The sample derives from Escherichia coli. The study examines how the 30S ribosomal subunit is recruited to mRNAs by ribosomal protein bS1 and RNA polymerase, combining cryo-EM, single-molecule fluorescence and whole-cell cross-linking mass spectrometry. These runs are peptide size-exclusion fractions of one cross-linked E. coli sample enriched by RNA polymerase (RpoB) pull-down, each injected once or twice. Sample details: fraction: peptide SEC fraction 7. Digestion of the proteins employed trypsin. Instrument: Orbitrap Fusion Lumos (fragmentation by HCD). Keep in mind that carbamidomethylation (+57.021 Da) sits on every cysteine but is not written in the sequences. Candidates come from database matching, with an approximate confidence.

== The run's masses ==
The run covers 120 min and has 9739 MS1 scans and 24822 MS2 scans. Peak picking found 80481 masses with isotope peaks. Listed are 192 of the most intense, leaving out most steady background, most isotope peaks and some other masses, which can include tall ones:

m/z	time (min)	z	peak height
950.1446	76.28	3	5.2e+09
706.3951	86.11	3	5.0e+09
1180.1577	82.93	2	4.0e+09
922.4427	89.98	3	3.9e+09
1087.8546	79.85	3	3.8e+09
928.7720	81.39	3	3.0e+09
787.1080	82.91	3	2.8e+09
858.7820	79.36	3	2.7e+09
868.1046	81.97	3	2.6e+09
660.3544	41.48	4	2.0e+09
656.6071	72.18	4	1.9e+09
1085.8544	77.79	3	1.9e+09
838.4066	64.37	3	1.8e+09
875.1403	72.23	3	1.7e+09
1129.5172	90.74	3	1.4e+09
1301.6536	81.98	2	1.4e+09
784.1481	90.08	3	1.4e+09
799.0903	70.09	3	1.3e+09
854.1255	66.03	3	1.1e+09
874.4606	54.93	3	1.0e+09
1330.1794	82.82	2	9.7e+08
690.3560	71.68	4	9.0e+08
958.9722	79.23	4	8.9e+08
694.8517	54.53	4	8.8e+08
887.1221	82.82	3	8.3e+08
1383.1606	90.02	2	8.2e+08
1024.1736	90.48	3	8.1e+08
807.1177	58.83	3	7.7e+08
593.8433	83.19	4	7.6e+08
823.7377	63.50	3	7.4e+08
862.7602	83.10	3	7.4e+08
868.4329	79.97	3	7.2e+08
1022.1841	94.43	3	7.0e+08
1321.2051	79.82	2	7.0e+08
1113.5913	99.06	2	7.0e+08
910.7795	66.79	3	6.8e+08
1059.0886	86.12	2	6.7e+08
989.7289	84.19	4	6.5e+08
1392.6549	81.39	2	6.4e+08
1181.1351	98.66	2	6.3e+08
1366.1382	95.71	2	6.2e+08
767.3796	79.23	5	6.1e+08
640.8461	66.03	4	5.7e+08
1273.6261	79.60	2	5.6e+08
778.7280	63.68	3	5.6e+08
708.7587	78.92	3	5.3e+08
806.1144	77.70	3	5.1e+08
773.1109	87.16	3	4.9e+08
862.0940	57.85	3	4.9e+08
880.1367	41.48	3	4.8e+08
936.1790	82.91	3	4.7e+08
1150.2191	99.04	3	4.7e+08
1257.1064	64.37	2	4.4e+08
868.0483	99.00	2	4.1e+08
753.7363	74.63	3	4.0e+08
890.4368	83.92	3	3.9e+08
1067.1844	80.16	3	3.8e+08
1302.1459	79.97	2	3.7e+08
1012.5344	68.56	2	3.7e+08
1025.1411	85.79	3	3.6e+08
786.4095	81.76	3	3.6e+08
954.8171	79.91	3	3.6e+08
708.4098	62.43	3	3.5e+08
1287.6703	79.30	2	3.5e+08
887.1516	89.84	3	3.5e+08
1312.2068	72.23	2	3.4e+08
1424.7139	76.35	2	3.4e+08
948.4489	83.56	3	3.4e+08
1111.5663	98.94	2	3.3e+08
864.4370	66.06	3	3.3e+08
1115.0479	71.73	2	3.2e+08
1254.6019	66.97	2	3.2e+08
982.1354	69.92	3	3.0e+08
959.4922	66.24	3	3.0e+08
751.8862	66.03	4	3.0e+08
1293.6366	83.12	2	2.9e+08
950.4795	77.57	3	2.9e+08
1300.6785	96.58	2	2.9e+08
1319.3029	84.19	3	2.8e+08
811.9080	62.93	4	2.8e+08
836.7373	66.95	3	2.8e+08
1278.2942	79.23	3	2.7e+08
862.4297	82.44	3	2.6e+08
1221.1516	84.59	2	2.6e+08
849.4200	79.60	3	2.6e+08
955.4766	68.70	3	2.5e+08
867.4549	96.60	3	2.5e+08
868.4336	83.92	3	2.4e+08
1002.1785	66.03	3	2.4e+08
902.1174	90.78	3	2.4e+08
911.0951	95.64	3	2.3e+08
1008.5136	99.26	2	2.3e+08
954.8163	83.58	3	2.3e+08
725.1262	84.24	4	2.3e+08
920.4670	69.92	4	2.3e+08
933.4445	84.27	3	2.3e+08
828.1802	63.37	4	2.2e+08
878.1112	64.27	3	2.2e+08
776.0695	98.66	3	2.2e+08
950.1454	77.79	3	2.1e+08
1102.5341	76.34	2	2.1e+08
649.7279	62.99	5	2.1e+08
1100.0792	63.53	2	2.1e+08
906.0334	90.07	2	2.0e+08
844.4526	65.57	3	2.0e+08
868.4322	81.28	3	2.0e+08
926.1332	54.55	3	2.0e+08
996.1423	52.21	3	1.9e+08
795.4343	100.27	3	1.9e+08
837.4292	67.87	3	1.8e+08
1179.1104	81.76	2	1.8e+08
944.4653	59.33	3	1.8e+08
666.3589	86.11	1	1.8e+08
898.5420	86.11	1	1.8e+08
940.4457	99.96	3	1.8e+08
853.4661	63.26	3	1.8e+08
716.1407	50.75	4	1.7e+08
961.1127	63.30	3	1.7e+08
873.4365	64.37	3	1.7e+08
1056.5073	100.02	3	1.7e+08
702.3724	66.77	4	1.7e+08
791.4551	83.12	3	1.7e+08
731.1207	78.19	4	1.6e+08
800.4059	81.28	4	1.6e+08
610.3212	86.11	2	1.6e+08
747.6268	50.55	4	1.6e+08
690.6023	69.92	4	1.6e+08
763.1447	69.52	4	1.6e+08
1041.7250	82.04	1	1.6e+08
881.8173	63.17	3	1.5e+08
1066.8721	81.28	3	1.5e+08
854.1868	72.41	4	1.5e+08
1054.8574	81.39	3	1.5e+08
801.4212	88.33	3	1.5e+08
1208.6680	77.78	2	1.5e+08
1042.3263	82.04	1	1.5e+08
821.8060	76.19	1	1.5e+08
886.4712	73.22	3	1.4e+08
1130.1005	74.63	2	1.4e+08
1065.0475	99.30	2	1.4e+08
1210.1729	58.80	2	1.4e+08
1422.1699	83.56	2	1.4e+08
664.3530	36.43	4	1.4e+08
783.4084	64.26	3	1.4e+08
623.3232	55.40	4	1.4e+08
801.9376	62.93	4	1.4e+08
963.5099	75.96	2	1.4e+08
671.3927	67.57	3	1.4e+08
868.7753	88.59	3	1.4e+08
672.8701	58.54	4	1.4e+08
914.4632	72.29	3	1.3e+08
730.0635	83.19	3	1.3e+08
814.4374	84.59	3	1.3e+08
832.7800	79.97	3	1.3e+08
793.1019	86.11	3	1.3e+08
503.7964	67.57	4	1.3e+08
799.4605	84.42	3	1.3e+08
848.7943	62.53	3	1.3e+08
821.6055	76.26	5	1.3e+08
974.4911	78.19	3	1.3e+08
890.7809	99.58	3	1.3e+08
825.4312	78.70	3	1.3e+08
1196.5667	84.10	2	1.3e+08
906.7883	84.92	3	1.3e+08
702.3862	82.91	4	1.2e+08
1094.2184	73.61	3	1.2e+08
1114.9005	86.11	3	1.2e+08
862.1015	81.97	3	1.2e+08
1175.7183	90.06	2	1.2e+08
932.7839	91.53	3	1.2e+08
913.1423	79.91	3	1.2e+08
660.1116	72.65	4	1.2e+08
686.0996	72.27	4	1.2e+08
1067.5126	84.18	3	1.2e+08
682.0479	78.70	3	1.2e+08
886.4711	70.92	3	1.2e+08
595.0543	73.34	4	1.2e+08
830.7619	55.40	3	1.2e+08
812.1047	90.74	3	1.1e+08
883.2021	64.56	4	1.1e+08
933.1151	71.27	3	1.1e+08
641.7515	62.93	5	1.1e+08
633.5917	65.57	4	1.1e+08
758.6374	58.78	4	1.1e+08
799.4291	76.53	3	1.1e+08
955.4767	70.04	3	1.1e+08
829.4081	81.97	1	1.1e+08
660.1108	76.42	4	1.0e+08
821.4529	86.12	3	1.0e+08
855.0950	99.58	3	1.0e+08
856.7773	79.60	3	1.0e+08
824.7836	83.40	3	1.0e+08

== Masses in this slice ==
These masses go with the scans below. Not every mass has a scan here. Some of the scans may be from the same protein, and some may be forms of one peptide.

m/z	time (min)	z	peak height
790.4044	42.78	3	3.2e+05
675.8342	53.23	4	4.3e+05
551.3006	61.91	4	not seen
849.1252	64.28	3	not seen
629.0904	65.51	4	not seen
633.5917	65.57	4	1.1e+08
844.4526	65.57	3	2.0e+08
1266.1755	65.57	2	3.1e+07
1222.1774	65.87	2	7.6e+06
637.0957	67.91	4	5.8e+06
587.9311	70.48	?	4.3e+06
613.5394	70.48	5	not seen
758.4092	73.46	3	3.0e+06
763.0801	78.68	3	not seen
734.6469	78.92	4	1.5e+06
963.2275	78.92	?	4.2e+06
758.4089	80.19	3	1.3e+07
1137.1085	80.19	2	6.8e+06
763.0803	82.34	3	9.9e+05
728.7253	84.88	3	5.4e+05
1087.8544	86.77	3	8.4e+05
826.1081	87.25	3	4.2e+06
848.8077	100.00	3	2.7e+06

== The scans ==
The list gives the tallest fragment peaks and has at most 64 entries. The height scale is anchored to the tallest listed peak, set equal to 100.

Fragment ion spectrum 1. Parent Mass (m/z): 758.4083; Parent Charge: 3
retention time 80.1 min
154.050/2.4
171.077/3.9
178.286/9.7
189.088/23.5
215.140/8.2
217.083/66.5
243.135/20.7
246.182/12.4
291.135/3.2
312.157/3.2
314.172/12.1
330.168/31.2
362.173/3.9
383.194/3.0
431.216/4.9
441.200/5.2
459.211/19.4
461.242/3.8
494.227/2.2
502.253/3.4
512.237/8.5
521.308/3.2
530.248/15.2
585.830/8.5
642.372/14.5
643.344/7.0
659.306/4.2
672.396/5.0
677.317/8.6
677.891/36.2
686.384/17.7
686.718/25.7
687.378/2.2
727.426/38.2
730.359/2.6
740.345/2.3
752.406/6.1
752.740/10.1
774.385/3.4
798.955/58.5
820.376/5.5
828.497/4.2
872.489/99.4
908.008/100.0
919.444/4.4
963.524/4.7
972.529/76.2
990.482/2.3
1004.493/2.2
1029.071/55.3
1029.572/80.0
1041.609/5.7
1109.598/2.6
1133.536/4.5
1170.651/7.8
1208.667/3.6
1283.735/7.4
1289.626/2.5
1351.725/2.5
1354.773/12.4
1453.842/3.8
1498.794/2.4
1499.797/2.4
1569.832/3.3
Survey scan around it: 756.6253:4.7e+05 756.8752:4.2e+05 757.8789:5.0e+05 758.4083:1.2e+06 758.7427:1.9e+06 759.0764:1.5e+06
Sequence: SELEAFE(me)VALENVRPTVEVK
Reliability: probable, 90%
From: Small ribosomal subunit protein uS7 (rpsG, P02359)
Ions assigned: 908.008 (y16++) | 872.489 (y15++) | 1029.572 (y18++ iso1) | 972.529 (y17++) | 217.083 (b2) | 798.955 (y14++) | 1029.071 (y18++) | 727.426 (y13++) | 677.891 (y12++) | 330.168 (b3) | 686.718 (y18+++ iso1) | 189.088 (a2) | 243.135 (internal EL) | 459.211 (b4) | 686.384 (y18+++) | 530.248 (b5) | 642.372 (y11++) | 1354.773 (y12) | 246.182 (y2) | 314.172 (internal LEA) | 752.740 (precursor-NH3+++) | 677.317 (b6) | 585.830 (y10++) | 512.237 (b5-H2O) | 215.140 (internal EL-CO) | 1170.651 (y10) | 1283.735 (y11) | 752.406 (precursor-H2O+++) | 1041.609 (y9) | 820.376 (b7) | 441.200 (b4-H2O) | 672.396 (y6) | 431.216 (a4) | 963.524 (y17-H2O++) | 919.444 (b8) | 828.497 (y7) | 659.306 (b6-H2O) | 362.173 (internal AFE(me)) | 461.242 (internal LEAF) | 1453.842 (y13) | 502.253 (a5) | 291.135 (internal FE(me)) | 521.308 (y9++) | 312.157 (b3-H2O) | 990.482 (b9)

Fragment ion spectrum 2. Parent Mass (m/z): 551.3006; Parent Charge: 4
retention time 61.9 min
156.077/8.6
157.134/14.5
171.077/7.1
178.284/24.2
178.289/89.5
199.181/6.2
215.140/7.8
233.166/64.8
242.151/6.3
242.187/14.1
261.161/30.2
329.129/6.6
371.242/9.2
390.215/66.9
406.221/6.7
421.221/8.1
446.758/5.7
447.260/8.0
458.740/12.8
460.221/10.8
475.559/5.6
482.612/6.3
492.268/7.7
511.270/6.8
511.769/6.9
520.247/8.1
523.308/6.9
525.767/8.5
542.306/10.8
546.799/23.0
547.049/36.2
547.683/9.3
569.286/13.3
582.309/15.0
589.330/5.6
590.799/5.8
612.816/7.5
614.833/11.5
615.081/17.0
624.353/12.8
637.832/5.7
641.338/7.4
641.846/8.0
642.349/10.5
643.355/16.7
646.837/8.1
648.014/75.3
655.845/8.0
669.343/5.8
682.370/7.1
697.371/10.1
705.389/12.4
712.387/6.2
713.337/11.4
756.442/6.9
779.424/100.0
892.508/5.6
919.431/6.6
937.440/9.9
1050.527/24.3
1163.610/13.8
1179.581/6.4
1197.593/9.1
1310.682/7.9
Sequence: LFSTGNHPIETLLPLYHLH
Reliability: confident, 99%
From: Protein/nucleic acid deglycase HchA (hchA, Q8XB78)
Ions assigned: 779.424 (y6) | 648.014 (y17+++) | 390.215 (y6++) | 233.166 (a2) | 547.049 (precursor-NH3++++) | 261.161 (b2) | 546.799 (precursor-H2O++++) | 569.286 (y4) | 624.353 (internal PLYHL) | 1197.593 (b11) | 156.077 (y1) | 646.837 (b12-H2O++) | 655.845 (b12++) | 1310.682 (b12) | 215.140 (internal TL) | 682.370 (y5) | 511.270 (internal PLYH) | 406.221 (y3) | 1179.581 (b11-H2O) | 482.612 (y12+++) | 712.387 (b13++) | 446.758 (y7++) | 892.508 (y7)

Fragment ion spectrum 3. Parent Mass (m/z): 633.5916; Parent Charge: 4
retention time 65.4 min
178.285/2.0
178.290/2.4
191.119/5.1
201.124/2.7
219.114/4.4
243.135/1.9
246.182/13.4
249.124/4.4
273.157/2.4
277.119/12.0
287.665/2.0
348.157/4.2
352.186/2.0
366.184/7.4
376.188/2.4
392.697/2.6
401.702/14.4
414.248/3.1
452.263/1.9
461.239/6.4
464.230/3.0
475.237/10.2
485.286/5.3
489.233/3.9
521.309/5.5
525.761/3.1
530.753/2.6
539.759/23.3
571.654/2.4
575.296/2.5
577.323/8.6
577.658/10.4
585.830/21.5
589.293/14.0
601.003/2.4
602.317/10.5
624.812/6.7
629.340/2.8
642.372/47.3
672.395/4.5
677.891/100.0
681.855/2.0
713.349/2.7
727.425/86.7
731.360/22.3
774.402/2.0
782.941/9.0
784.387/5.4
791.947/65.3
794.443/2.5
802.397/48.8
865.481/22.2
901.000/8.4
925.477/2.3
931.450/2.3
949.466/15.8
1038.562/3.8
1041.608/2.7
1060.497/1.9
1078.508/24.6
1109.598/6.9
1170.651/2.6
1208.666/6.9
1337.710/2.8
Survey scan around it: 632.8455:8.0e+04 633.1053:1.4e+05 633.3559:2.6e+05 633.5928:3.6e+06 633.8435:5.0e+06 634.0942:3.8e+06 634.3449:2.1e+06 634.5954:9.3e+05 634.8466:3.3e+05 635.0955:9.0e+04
Compared with scan 1, this peptide measures about 258.13 Da heavier. Shared peaks include scan 1's y6, y9, y9++, y10, y10++, y11++, y12++ and y13++. Moved by the same mass: scan 1's b7 to 1078.508 (b10 here).
Sequence: SGKSELEAFEVALENVRPTVEVK
Reliability: confident, 99%
From: Small ribosomal subunit protein uS7 (rpsG, P02359)
Ions assigned: 677.891 (y12++) | 727.425 (y13++) | 791.947 (y14++) | 802.397 (b8) | 642.372 (y11++) | 1078.508 (b10) | 539.759 (b10++) | 731.360 (b7) | 865.481 (y15++) | 585.830 (y10++) | 949.466 (b9) | 401.702 (b8++) | 589.293 (b11++) | 246.182 (y2) | 277.119 (internal FE) | 602.317 (b6) | 577.658 (y15+++ iso1) | 475.237 (b9++) | 782.941 (y14-H2O++) | 577.323 (y15+++) | 901.000 (y16++) | 366.184 (b7++) | 624.812 (b12++) | 461.239 (a5) | 521.309 (y9++) | 784.387 (b8-H2O) | 485.286 (y13+++) | 191.119 (internal AF-CO) | 672.395 (y6) | 219.114 (internal AF) | 249.124 (internal FE-CO) | 348.157 (internal EAF) | 489.233 (b5) | 629.340 (precursor-NH3++++) | 713.349 (b7-H2O) | 201.124 (internal TV) | 1041.608 (y9) | 1170.651 (y10) | 392.697 (b8-H2O++) | 530.753 (b10-H2O++) | 376.188 (internal FEV) | 601.003 (y16+++) | 273.157 (b3) | 931.450 (b9-H2O) | 774.402 (a8) | 452.263 (y12+++) | 1060.497 (b10-H2O) | 243.135 (internal EL)

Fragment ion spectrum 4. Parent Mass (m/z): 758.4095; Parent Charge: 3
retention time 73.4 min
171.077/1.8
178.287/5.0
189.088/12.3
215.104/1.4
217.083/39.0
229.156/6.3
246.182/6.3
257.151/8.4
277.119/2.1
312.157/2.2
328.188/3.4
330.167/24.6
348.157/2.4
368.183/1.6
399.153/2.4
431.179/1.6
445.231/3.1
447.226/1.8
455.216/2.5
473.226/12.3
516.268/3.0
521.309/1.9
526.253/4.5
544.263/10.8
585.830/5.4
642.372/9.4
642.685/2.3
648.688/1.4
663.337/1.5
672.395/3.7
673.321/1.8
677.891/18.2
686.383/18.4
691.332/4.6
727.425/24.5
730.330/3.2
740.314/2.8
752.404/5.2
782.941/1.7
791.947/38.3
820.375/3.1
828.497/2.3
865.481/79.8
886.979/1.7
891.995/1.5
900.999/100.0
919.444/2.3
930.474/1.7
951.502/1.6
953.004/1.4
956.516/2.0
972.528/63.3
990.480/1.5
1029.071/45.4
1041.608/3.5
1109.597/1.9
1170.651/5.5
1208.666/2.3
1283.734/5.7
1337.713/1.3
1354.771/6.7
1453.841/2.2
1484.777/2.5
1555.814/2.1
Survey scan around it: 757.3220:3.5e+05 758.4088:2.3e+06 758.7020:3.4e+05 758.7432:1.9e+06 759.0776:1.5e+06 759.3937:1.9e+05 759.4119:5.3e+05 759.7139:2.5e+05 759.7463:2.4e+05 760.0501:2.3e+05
Same precursor as scan 1, but 7 min earlier. A modification may sit on another residue here, which would move the fragments between the two sites. Recurring here: that scan's y11++, y12, y12++, y13, y13++, y17++, y18++ and y18+++.
Sequence: SELE(me)AFEVALENVRPTVEVK
Reliability: probable, 90%
From: Small ribosomal subunit protein uS7 (rpsG, P02359)
Ions assigned: 900.999 (y16++) | 865.481 (y15++) | 972.528 (y17++) | 1029.071 (y18++) | 217.083 (b2) | 791.947 (y14++) | 330.167 (b3) | 727.425 (y13++) | 686.383 (y18+++) | 677.891 (y12++) | 189.088 (a2) | 473.226 (b4) | 544.263 (b5) | 642.372 (y11++) | 257.151 (internal LE(me)) | 1354.771 (y12) | 246.182 (y2) | 229.156 (y2-NH3) | 1283.734 (y11) | 1170.651 (y10) | 585.830 (y10++) | 752.404 (precursor-H2O+++) | 691.332 (b6) | 526.253 (b5-H2O) | 672.395 (y6) | 1041.608 (y9) | 328.188 (y6-NH3++) | 445.231 (a4) | 820.375 (b7) | 516.268 (a5) | 455.216 (b4-H2O) | 348.157 (internal AFE) | 919.444 (b8) | 828.497 (y7) | 1453.841 (y13) | 312.157 (b3-H2O) | 277.119 (internal FE) | 521.309 (y9++) | 673.321 (b6-H2O) | 447.226 (internal AFEV) | 782.941 (y14-H2O++) | 663.337 (a6) | 990.480 (b9) | 891.995 (y16-H2O++) | 215.104 (internal E(me)A) | 648.688 (y17+++)

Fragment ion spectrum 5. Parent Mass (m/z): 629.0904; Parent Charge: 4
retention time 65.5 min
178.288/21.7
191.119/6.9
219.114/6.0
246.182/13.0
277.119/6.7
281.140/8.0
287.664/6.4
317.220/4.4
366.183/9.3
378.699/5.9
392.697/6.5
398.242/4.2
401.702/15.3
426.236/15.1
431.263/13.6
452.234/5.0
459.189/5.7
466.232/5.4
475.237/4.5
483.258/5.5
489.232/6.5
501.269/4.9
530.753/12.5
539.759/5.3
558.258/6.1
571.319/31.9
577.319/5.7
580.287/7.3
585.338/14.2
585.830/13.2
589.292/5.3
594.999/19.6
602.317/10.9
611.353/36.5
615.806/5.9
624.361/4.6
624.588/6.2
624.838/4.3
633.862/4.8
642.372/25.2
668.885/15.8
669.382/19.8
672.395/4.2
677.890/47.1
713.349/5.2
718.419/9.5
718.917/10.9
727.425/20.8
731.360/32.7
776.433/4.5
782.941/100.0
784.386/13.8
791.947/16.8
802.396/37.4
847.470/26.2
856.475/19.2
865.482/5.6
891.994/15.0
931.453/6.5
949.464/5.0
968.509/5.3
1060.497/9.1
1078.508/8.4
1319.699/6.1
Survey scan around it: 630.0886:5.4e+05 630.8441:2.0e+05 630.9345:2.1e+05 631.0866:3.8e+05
Sequence: unknown

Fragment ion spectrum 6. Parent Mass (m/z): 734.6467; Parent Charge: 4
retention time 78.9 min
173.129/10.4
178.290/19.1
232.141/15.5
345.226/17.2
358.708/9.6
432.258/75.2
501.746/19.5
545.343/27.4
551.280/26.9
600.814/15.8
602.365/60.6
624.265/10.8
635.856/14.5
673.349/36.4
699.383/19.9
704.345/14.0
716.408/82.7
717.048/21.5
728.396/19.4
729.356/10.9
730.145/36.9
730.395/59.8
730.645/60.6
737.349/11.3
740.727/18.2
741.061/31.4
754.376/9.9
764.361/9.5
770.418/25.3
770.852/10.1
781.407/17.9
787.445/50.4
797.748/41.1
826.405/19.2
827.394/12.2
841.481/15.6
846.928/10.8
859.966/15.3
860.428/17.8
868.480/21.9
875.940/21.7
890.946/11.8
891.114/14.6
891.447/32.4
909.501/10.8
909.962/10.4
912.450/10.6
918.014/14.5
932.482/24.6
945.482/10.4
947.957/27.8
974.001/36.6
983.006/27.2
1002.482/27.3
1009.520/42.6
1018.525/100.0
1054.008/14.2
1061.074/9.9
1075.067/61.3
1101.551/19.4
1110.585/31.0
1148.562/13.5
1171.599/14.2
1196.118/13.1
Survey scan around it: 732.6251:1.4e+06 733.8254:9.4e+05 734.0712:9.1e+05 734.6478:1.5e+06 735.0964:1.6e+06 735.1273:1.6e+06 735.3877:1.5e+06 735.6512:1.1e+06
Sequence: WRPQTFADVVGQEHVLTALANGLSLGR
Reliability: confident, 99%
From: DNA polymerase III subunit tau (dnaX, P06710)
Ions assigned: 1018.525 (b18++) | 716.408 (y7) | 432.258 (y4) | 1075.067 (b19++) | 730.645 (precursor-NH3++++ iso1) | 602.365 (y6) | 730.395 (precursor-NH3++++) | 787.445 (y8) | 1009.520 (b18-H2O++) | 797.748 (b22+++) | 730.145 (precursor-H2O++++) | 974.001 (b17-H2O++) | 741.061 (b20+++ iso1) | 1110.585 (b20++) | 545.343 (y5) | 1002.482 (b8) | 983.006 (b17++) | 551.280 (b9++) | 770.418 (y8-NH3) | 932.482 (b16++) | 868.480 (y17++) | 875.940 (b15++) | 717.048 (b19+++) | 699.383 (y7-NH3) | 501.746 (b8++) | 1101.551 (b9) | 826.405 (b14++) | 740.727 (b20+++) | 345.226 (y3) | 600.814 (b10++) | 232.141 (y2) | 859.966 (y17-NH3++) | 918.014 (y18++) | 1196.118 (b22++) | 909.501 (y18-NH3++) | 358.708 (y7++)

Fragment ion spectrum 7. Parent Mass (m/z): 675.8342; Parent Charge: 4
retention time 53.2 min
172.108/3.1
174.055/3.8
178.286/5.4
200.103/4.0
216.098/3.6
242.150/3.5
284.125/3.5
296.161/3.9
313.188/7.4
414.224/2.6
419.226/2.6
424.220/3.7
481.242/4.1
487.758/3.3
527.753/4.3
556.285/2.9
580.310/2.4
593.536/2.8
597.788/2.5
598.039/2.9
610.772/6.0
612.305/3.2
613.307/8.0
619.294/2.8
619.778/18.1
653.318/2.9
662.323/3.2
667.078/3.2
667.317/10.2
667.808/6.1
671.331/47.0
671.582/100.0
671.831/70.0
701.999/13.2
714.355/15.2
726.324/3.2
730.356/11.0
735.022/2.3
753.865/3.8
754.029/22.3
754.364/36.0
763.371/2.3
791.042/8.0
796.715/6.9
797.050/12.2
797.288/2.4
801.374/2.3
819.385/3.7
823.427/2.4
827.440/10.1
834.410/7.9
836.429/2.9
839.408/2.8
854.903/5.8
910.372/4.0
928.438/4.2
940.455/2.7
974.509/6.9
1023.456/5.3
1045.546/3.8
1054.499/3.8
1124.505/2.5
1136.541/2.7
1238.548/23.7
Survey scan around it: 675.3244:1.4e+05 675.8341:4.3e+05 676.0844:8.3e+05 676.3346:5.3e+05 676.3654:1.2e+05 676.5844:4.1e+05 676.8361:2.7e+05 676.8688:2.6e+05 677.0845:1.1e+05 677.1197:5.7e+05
Sequence: QALQGVTFHMQPGEMAFLTGHSGAGK
Reliability: confident, 99%
From: Cell division ATP-binding protein FtsE (ftsE, P0A9R9)
Ions assigned: 671.582 (precursor-NH3++++) | 671.831 (precursor-NH3++++ iso1) | 671.331 (precursor-H2O++++) | 754.364 (b14-NH3++) | 754.029 (y22+++) | 714.355 (y8) | 701.999 (y20+++) | 797.050 (y23+++ iso1) | 730.356 (y15++) | 827.440 (y9) | 613.307 (y7) | 834.410 (y24+++) | 313.188 (b3) | 974.509 (y10) | 796.715 (y23+++) | 854.903 (b16-H2O++) | 928.438 (y18++) | 481.242 (b5-NH3) | 200.103 (b2) | 296.161 (b3-NH3) | 1045.546 (y11) | 753.865 (b14-H2O++) | 819.385 (b15-H2O++) | 424.220 (b4-NH3) | 216.098 (internal SGA) | 284.125 (internal PGE) | 242.150 (internal LQ) | 487.758 (y10++) | 612.305 (b11-H2O++) | 172.108 (a2) | 653.318 (y13++) | 598.039 (y23++++ iso1) | 556.285 (y6) | 619.294 (y18+++) | 414.224 (y9++) | 419.226 (y5) | 597.788 (y23++++) | 580.310 (b6-NH3) | 735.022 (y21+++)

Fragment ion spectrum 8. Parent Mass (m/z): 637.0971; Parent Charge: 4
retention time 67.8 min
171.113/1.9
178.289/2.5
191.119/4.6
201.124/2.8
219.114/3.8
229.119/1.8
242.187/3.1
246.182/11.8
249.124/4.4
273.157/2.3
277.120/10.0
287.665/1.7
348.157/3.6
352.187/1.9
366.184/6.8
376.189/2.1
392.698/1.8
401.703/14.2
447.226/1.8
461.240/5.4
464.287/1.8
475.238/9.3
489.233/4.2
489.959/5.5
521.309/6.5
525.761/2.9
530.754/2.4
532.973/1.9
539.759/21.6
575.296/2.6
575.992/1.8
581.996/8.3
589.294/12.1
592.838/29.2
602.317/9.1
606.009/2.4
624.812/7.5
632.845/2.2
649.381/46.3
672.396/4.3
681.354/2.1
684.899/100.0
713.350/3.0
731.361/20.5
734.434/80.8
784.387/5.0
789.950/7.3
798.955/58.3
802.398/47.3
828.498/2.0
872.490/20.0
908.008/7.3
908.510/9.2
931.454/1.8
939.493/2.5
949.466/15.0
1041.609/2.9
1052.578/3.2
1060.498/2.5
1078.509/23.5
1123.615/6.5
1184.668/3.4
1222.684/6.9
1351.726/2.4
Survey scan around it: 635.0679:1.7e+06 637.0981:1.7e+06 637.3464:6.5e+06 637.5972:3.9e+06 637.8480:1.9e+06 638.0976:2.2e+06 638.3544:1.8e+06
Against scan 3, this peptide measures about 14.02 Da heavier. Shared peaks include scan 3's b10, b10++, b11++, b12++, y2, y6, y9 and y9++. Shifted by that mass, divided by the ion's charge: scan 3's y10 to 1184.668, y10++ to 592.838, y11++ to 649.381, y12++ to 684.899, y13++ to 734.434.
Sequence: SGKSELEAFEVALE(me)NVRPTVEVK
Reliability: probable, 90%
From: Small ribosomal subunit protein uS7 (rpsG, P02359)
Ions assigned: 684.899 (y12++) | 734.434 (y13++) | 798.955 (y14++) | 802.398 (b8) | 649.381 (y11++) | 592.838 (y10++) | 1078.509 (b10) | 539.759 (b10++) | 731.361 (b7) | 872.490 (y15++) | 949.466 (b9) | 401.703 (b8++) | 589.294 (b11++) | 246.182 (y2) | 277.120 (internal FE) | 475.238 (b9++) | 908.510 (y16++ iso1) | 602.317 (b6) | 581.996 (y15+++) | 624.812 (b12++) | 908.008 (y16++) | 789.950 (y14-H2O++) | 366.184 (b7++) | 521.309 (y9++) | 489.959 (y13+++) | 461.240 (a5) | 784.387 (b8-H2O) | 191.119 (internal AF-CO) | 249.124 (internal FE-CO) | 672.396 (y6) | 489.233 (b5) | 219.114 (internal AF) | 348.157 (internal EAF) | 1184.668 (y10) | 713.350 (b7-H2O) | 1041.609 (y9) | 201.124 (internal TV) | 1060.498 (b10-H2O) | 530.754 (b10-H2O++) | 273.157 (b3) | 632.845 (precursor-NH3++++) | 681.354 (b13++) | 376.189 (internal FEV) | 828.498 (y7) | 532.973 (y14+++) | 171.113 (internal VA) | 392.698 (b8-H2O++) | 229.119 (internal EV) | 931.454 (b9-H2O) | 464.287 (y8++) | 447.226 (internal AFEV)

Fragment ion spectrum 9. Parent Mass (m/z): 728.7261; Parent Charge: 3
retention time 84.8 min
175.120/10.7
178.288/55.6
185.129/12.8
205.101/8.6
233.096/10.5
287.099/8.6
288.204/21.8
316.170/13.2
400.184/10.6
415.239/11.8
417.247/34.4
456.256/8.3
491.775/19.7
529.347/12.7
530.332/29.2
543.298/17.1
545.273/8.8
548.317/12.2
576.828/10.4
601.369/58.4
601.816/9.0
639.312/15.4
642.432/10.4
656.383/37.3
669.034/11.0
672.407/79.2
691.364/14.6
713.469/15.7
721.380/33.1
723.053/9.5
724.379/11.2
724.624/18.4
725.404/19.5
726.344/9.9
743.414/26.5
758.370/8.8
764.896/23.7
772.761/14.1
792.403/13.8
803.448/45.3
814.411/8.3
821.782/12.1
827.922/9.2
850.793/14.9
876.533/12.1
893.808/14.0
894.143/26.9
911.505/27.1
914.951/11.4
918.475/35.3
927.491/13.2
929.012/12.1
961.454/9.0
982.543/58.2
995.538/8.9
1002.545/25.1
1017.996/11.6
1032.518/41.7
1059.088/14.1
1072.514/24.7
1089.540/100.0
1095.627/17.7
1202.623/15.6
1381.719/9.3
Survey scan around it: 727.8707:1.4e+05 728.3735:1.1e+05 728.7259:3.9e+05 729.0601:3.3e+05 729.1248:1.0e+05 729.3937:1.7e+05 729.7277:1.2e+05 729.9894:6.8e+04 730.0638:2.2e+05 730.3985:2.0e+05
Sequence: IAMVQLSPAALGNDMAAIELR
Reliability: confident, 99%
From: DNA polymerase III subunit tau (dnaX, P06710)
Ions assigned: 1089.540 (y10) | 672.407 (y6) | 601.369 (y5) | 982.543 (b10) | 803.448 (y7) | 1032.518 (y9) | 656.383 (b6) | 918.475 (y8) | 417.247 (y3) | 721.380 (y14++) | 530.332 (y4) | 911.505 (b9) | 743.414 (b7) | 1072.514 (y10-NH3) | 764.896 (y15++) | 288.204 (y2) | 725.404 (b7-H2O) | 1095.627 (b11) | 543.298 (b5) | 1202.623 (y11) | 316.170 (b3) | 185.129 (b2) | 415.239 (b4) | 175.120 (y1) | 400.184 (internal LGND) | 723.053 (precursor-NH3+++) | 1381.719 (b14) | 601.816 (y11++) | 545.273 (y10++) | 287.099 (internal GND)

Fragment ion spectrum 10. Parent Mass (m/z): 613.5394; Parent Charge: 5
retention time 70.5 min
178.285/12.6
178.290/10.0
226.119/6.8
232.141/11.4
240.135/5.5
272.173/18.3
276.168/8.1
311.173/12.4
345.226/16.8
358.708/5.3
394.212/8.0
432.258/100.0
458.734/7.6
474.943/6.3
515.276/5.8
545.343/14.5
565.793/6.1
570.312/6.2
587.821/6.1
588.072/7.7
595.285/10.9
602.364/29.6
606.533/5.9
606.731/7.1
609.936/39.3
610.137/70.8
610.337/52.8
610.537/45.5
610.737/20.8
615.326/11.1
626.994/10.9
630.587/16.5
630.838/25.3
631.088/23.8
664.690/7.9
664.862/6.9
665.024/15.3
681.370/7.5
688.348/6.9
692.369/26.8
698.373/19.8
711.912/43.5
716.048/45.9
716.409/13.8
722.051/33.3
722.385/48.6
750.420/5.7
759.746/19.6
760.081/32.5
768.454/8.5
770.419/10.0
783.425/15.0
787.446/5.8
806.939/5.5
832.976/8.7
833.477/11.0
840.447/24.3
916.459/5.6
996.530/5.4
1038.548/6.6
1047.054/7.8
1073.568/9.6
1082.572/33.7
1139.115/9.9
Against scan 6, the neutral mass is about 128.10 Da heavier. The peaks in common include that scan's y2, y3, y4, y5, y6, y7, y7++ and y8. Moved by the same mass, divided by the ion's charge: scan 6's b8++ to 565.793 (b9++ here), b9++ to 615.326 (b10++ here), b10++ to 664.862 (b11++ here), b16++ to 996.530 (b17++ here), b17++ to 1047.054 (b18++ here).
Sequence: KWRPQTFADVVGQEHVLTALANGLSLGR
Reliability: confident, 99%
From: DNA polymerase III subunit tau (dnaX, P06710)
Ions assigned: 432.258 (y4) | 610.137 (precursor-NH3^5) | 610.337 (precursor-NH3^5 iso1) | 722.385 (b19+++ iso1) | 610.537 (precursor-NH3^5 iso2) | 609.936 (precursor-H2O^5) | 1082.572 (b19++) | 722.051 (b19+++) | 760.081 (b20+++ iso1) | 602.364 (y6) | 840.447 (b23+++) | 610.737 (precursor-NH3^5 iso3) | 698.373 (b18+++) | 759.746 (b20+++) | 345.226 (y3) | 665.024 (b17+++ iso1) | 783.425 (b21+++) | 545.343 (y5) | 716.409 (y7) | 232.141 (y2) | 615.326 (b10++) | 626.994 (b16+++) | 770.419 (y8-NH3) | 1139.115 (b20++) | 1073.568 (b19-H2O++) | 664.690 (b17+++) | 1047.054 (b18++) | 664.862 (b11++) | 226.119 (internal PQ) | 1038.548 (b18-NH3++) | 565.793 (b9++) | 787.446 (y8) | 996.530 (b17++) | 358.708 (y7++)

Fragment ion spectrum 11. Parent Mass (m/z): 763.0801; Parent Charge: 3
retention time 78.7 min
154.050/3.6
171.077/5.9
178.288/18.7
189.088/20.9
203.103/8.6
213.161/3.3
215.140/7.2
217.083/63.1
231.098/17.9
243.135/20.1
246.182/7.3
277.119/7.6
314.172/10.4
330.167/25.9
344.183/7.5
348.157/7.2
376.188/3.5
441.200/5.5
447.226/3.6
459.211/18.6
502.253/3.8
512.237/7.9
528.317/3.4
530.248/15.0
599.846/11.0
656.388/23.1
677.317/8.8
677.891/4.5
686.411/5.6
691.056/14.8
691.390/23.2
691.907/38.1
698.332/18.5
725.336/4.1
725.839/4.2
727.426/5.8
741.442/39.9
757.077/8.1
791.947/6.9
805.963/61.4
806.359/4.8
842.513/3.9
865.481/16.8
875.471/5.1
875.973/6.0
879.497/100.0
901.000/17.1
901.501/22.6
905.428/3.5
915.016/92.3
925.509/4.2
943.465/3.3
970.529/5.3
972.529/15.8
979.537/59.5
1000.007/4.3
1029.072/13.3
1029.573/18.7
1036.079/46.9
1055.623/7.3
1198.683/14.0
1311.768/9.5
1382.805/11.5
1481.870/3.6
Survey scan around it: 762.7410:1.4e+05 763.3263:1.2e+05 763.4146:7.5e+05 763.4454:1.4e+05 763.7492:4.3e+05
Against scan 4, the neutral mass is about 14.01 Da heavier. Shared peaks include scan 4's b2, b3 and y2. Moved by the same mass, divided by the ion's charge: scan 4's y6 to 686.411, y7 to 842.513, y9 to 1055.623, y9++ to 528.317, y17++ to 979.537.
Sequence: SELEAFEVALE(me)NVRPTVE(me)VK
Reliability: probable, 90%
From: Small ribosomal subunit protein uS7 (rpsG, P02359)
Ions assigned: 879.497 (y15++) | 915.016 (y16++) | 217.083 (b2) | 805.963 (y14++) | 979.537 (y17++) | 1036.079 (y18++) | 741.442 (y13++) | 691.907 (y12++) | 330.167 (b3) | 691.390 (y18+++ iso1) | 656.388 (y11++) | 189.088 (a2) | 243.135 (internal EL) | 459.211 (b4) | 530.248 (b5) | 691.056 (y18+++) | 1198.683 (y10) | 1382.805 (y12) | 599.846 (y10++) | 314.172 (internal LEA) | 1311.768 (y11) | 677.317 (b6) | 757.077 (precursor-H2O+++) | 512.237 (b5-H2O) | 277.119 (internal FE) | 344.183 (internal TVE(me)) | 1055.623 (y9) | 246.182 (y2) | 215.140 (internal EL-CO) | 348.157 (internal EAF) | 686.411 (y6) | 441.200 (b4-H2O) | 970.529 (y17-H2O++) | 806.359 (b7) | 842.513 (y7) | 502.253 (a5) | 1481.870 (y13) | 447.226 (internal AFEV) | 376.188 (internal FEV) | 905.428 (b8) | 528.317 (y9++)

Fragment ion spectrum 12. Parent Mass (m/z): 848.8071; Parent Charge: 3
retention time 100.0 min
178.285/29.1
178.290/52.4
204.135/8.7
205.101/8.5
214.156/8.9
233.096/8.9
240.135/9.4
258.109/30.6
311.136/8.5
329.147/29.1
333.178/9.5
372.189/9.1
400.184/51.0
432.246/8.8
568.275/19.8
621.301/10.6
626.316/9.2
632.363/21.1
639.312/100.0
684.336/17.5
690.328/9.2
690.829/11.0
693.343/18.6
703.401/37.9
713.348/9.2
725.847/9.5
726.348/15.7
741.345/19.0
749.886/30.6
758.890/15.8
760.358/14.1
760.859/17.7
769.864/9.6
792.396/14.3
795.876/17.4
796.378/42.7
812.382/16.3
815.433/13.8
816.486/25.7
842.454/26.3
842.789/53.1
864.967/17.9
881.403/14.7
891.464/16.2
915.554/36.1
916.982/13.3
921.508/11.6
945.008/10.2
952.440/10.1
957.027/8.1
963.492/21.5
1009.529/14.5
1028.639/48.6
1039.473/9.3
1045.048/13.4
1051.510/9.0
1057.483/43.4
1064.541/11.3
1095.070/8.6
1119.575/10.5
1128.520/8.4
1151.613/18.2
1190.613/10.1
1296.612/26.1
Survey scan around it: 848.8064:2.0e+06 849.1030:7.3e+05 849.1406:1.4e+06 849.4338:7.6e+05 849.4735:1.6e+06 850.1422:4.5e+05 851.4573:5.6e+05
Sequence: TMVDDLKNQLGSTIIVLATVVEGK
Reliability: probable, 90%
From: Alanine--tRNA ligase (alaS, P00957)
Ions assigned: 1028.639 (y10) | 703.401 (y7) | 915.554 (y9) | 749.886 (b14-H2O++) | 816.486 (y8) | 632.363 (y6) | 693.343 (b13-H2O++) | 864.967 (b16++) | 758.890 (b14++) | 815.433 (b15++) | 921.508 (b17++) | 333.178 (y3) | 233.096 (b2) | 432.246 (y4) | 204.135 (y2) | 205.101 (a2) | 957.027 (b18++)
Probably co-isolated: EQDLVQPFVEGLADIVDM(ox)AAIQK (3+), giving 258.109 (b2) | 713.348 (b6) | 792.396 (y7) | 891.464 (y8) | 1119.575 (y10) | 1190.613 (y11)

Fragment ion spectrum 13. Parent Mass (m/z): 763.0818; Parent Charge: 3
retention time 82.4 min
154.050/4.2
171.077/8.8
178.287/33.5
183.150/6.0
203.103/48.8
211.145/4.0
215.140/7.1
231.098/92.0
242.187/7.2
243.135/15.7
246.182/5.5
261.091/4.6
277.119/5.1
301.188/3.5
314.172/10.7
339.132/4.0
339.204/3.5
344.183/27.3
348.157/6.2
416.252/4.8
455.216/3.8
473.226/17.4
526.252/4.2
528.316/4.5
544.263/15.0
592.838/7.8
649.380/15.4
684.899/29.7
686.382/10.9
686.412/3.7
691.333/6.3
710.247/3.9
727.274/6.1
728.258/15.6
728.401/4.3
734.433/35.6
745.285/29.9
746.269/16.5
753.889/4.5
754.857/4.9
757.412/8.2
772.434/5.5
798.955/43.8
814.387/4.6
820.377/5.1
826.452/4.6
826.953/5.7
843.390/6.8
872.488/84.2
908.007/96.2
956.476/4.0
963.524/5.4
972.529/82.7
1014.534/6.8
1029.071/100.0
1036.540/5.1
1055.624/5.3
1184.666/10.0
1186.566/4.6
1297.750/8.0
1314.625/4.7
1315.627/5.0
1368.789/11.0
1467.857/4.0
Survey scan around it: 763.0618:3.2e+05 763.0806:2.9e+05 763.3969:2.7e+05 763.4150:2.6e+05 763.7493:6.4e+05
Same precursor as scan 11, but 4 min later. A modification may sit on another residue here, which would move the fragments between the two sites. Shared peaks include that scan's y2, y6, y9 and y9++.
Sequence: SE(me)LEAFEVALENVRPTVE(me)VK
Reliability: probable, 85%
From: Small ribosomal subunit protein uS7 (rpsG, P02359)
Ions assigned: 1029.071 (y18++) | 908.007 (y16++) | 231.098 (b2) | 872.488 (y15++) | 972.529 (y17++) | 203.103 (a2) | 798.955 (y14++) | 734.433 (y13++) | 684.899 (y12++) | 344.183 (b3) | 473.226 (b4) | 243.135 (internal LE) | 649.380 (y11++) | 544.263 (b5) | 1368.789 (y12) | 686.382 (y18+++) | 314.172 (internal LEA) | 1184.666 (y10) | 757.412 (precursor-NH3+++) | 1297.750 (y11) | 592.838 (y10++) | 215.140 (internal LE-CO) | 691.333 (b6) | 348.157 (internal EAF) | 246.182 (y2) | 963.524 (y17-H2O++) | 1055.624 (y9) | 820.377 (b7) | 277.119 (internal FE) | 528.316 (y9++) | 526.252 (b5-H2O) | 1467.857 (y13) | 455.216 (b4-H2O) | 686.412 (y6)

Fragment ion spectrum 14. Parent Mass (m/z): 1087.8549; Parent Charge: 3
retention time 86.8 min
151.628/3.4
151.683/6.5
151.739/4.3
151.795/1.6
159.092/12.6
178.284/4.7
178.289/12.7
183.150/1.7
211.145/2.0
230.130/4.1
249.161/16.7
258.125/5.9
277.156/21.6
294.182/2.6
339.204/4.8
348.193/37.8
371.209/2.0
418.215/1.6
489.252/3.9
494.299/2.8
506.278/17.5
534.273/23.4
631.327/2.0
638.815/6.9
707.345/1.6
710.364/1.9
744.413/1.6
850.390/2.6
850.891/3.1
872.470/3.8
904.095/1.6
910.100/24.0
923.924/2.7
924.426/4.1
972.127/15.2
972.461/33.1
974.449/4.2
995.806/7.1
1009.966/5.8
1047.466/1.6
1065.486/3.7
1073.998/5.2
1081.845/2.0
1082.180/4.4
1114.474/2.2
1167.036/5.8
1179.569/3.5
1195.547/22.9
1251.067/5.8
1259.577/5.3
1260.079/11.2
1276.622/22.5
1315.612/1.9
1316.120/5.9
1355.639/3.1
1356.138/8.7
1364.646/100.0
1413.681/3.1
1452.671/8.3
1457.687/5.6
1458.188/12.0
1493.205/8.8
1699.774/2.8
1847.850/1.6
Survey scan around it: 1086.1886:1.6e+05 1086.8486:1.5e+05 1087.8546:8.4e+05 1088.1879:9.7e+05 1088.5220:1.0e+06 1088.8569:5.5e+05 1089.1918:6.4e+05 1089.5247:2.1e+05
Sequence: not identified

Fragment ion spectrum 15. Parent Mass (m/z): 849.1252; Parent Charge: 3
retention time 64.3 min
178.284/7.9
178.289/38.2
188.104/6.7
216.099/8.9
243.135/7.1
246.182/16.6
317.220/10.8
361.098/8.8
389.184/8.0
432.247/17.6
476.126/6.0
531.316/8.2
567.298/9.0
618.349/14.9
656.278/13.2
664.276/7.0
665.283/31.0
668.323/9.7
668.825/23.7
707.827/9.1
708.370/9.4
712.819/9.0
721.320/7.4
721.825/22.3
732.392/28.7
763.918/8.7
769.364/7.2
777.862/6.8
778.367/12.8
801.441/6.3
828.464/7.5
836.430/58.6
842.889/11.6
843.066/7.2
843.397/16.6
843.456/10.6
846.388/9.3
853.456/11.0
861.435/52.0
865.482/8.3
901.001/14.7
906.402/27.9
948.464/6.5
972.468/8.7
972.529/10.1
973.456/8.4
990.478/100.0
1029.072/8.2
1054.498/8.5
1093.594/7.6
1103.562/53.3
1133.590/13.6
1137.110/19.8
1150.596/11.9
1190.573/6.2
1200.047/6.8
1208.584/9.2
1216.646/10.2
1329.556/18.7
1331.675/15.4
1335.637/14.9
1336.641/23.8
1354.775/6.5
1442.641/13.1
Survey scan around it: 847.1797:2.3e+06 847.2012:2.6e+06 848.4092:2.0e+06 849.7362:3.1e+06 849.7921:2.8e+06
Sequence: SGKSELE(me)AFEVALENVRPTVEVK
Reliability: possible, 40%
From: Small ribosomal subunit protein uS7 (rpsG, P02359), if the peptide is right
Ions assigned: 1137.110 (y20++) | 246.182 (y2) | 901.001 (y16++) | 1150.596 (b21++) | 843.456 (precursor-NH3+++) | 972.529 (y17++) | 865.482 (y15++) | 1029.072 (y18++) | 1093.594 (y19++) | 1354.775 (y12)

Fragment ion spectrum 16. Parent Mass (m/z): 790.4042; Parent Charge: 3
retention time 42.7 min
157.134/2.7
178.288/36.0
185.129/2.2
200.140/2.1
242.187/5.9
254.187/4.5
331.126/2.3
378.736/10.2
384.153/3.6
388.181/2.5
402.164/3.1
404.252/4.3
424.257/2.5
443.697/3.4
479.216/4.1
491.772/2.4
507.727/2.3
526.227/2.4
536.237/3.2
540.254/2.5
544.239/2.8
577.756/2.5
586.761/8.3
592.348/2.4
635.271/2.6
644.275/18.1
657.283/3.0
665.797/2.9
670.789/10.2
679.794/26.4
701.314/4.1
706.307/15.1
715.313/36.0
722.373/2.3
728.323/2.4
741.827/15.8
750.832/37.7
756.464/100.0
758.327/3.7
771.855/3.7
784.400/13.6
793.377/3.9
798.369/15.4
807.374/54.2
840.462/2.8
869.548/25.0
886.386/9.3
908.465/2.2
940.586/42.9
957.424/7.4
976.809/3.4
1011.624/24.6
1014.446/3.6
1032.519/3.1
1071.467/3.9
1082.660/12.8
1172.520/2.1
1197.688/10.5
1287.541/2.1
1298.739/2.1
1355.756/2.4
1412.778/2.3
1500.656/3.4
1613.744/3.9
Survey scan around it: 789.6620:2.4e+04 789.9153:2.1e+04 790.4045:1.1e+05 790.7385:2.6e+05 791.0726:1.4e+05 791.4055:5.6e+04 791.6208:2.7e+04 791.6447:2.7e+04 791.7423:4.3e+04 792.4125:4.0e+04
Sequence: GGGRPDM(ox)AQAGGTDAAALPAALASVK
Reliability: confident, 99%
From: Alanine--tRNA ligase (alaS, P00957)
Ions assigned: 756.464 (y8) | 807.374 (b18++) | 940.586 (y10) | 750.832 (b17++) | 715.313 (b16++) | 679.794 (b15++) | 869.548 (y9) | 1011.624 (y11) | 644.275 (b14++) | 741.827 (b17-H2O++) | 798.369 (b18-H2O++) | 706.307 (b16-H2O++) | 784.400 (precursor-H2O+++) | 1082.660 (y12) | 1197.688 (y13) | 670.789 (b15-H2O++) | 378.736 (y8++) | 886.386 (b9) | 586.761 (b13++) | 957.424 (b10) | 404.252 (y4) | 479.216 (b10++) | 1071.467 (b12) | 1613.744 (b18) | 758.327 (b8) | 1014.446 (b11) | 1500.656 (b17) | 443.697 (b9++) | 536.237 (b12++) | 157.134 (internal AL-CO) | 635.271 (b14-H2O++) | 577.756 (b13-H2O++) | 540.254 (b6) | 424.257 (internal PAALA) | 1355.756 (y15) | 507.727 (b11++) | 1412.778 (y16) | 331.126 (internal GGTD) | 185.129 (internal AL) | 1172.520 (b13) | 1298.739 (y14) | 1287.541 (b14)

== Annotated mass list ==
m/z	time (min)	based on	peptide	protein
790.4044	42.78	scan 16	GGGRPDM(ox)AQAGGTDAAALPAALASVK	alaS
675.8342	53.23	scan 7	QALQGVTFHMQPGEMAFLTGHSGAGK	ftsE
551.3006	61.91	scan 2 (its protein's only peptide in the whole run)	LFSTGNHPIETLLPLYHLH	hchA (rests on one peptide)
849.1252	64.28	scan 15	SGKSELE(me)AFEVALENVRPTVEVK (only a guess)	rpsG, if the peptide is right
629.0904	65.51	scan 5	unassigned	-
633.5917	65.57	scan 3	SGKSELEAFEVALENVRPTVEVK	rpsG
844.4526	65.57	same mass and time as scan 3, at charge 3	SGKSELEAFEVALENVRPTVEVK	rpsG
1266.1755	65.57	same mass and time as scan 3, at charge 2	SGKSELEAFEVALENVRPTVEVK	rpsG
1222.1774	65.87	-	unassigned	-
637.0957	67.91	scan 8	SGKSELEAFEVALE(me)NVRPTVEVK	rpsG
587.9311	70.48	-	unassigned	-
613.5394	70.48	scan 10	KWRPQTFADVVGQEHVLTALANGLSLGR	dnaX
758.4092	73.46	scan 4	SELE(me)AFEVALENVRPTVEVK	rpsG
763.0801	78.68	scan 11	SELEAFEVALE(me)NVRPTVE(me)VK	rpsG
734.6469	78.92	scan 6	WRPQTFADVVGQEHVLTALANGLSLGR	dnaX
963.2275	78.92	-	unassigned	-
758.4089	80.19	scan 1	SELEAFE(me)VALENVRPTVEVK	rpsG
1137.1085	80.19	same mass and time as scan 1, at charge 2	SELEAFE(me)VALENVRPTVEVK	rpsG
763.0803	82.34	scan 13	SE(me)LEAFEVALENVRPTVE(me)VK	rpsG
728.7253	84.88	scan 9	IAMVQLSPAALGNDMAAIELR	dnaX
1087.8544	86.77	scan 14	unassigned	-
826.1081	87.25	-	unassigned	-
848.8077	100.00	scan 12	TMVDDLKNQLGSTIIVLATVVEGK	alaS

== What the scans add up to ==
- Scans 1, 3, 4, 8, 11 and 13: 2 peptides of Small ribosomal subunit protein uS7 (rpsG, P02359). These scans cover residues 54-76 of its 179 residues. Scan 15 may belong here too.
- Scans 6, 9 and 10: 3 peptides of DNA polymerase III subunit tau (dnaX, P06710). These scans cover residues 9-36 and 292-312 of its 643 residues.
- Scans 12 and 16: 2 peptides of Alanine--tRNA ligase (alaS, P00957). These scans cover residues 788-811 and 843-868 of its 876 residues.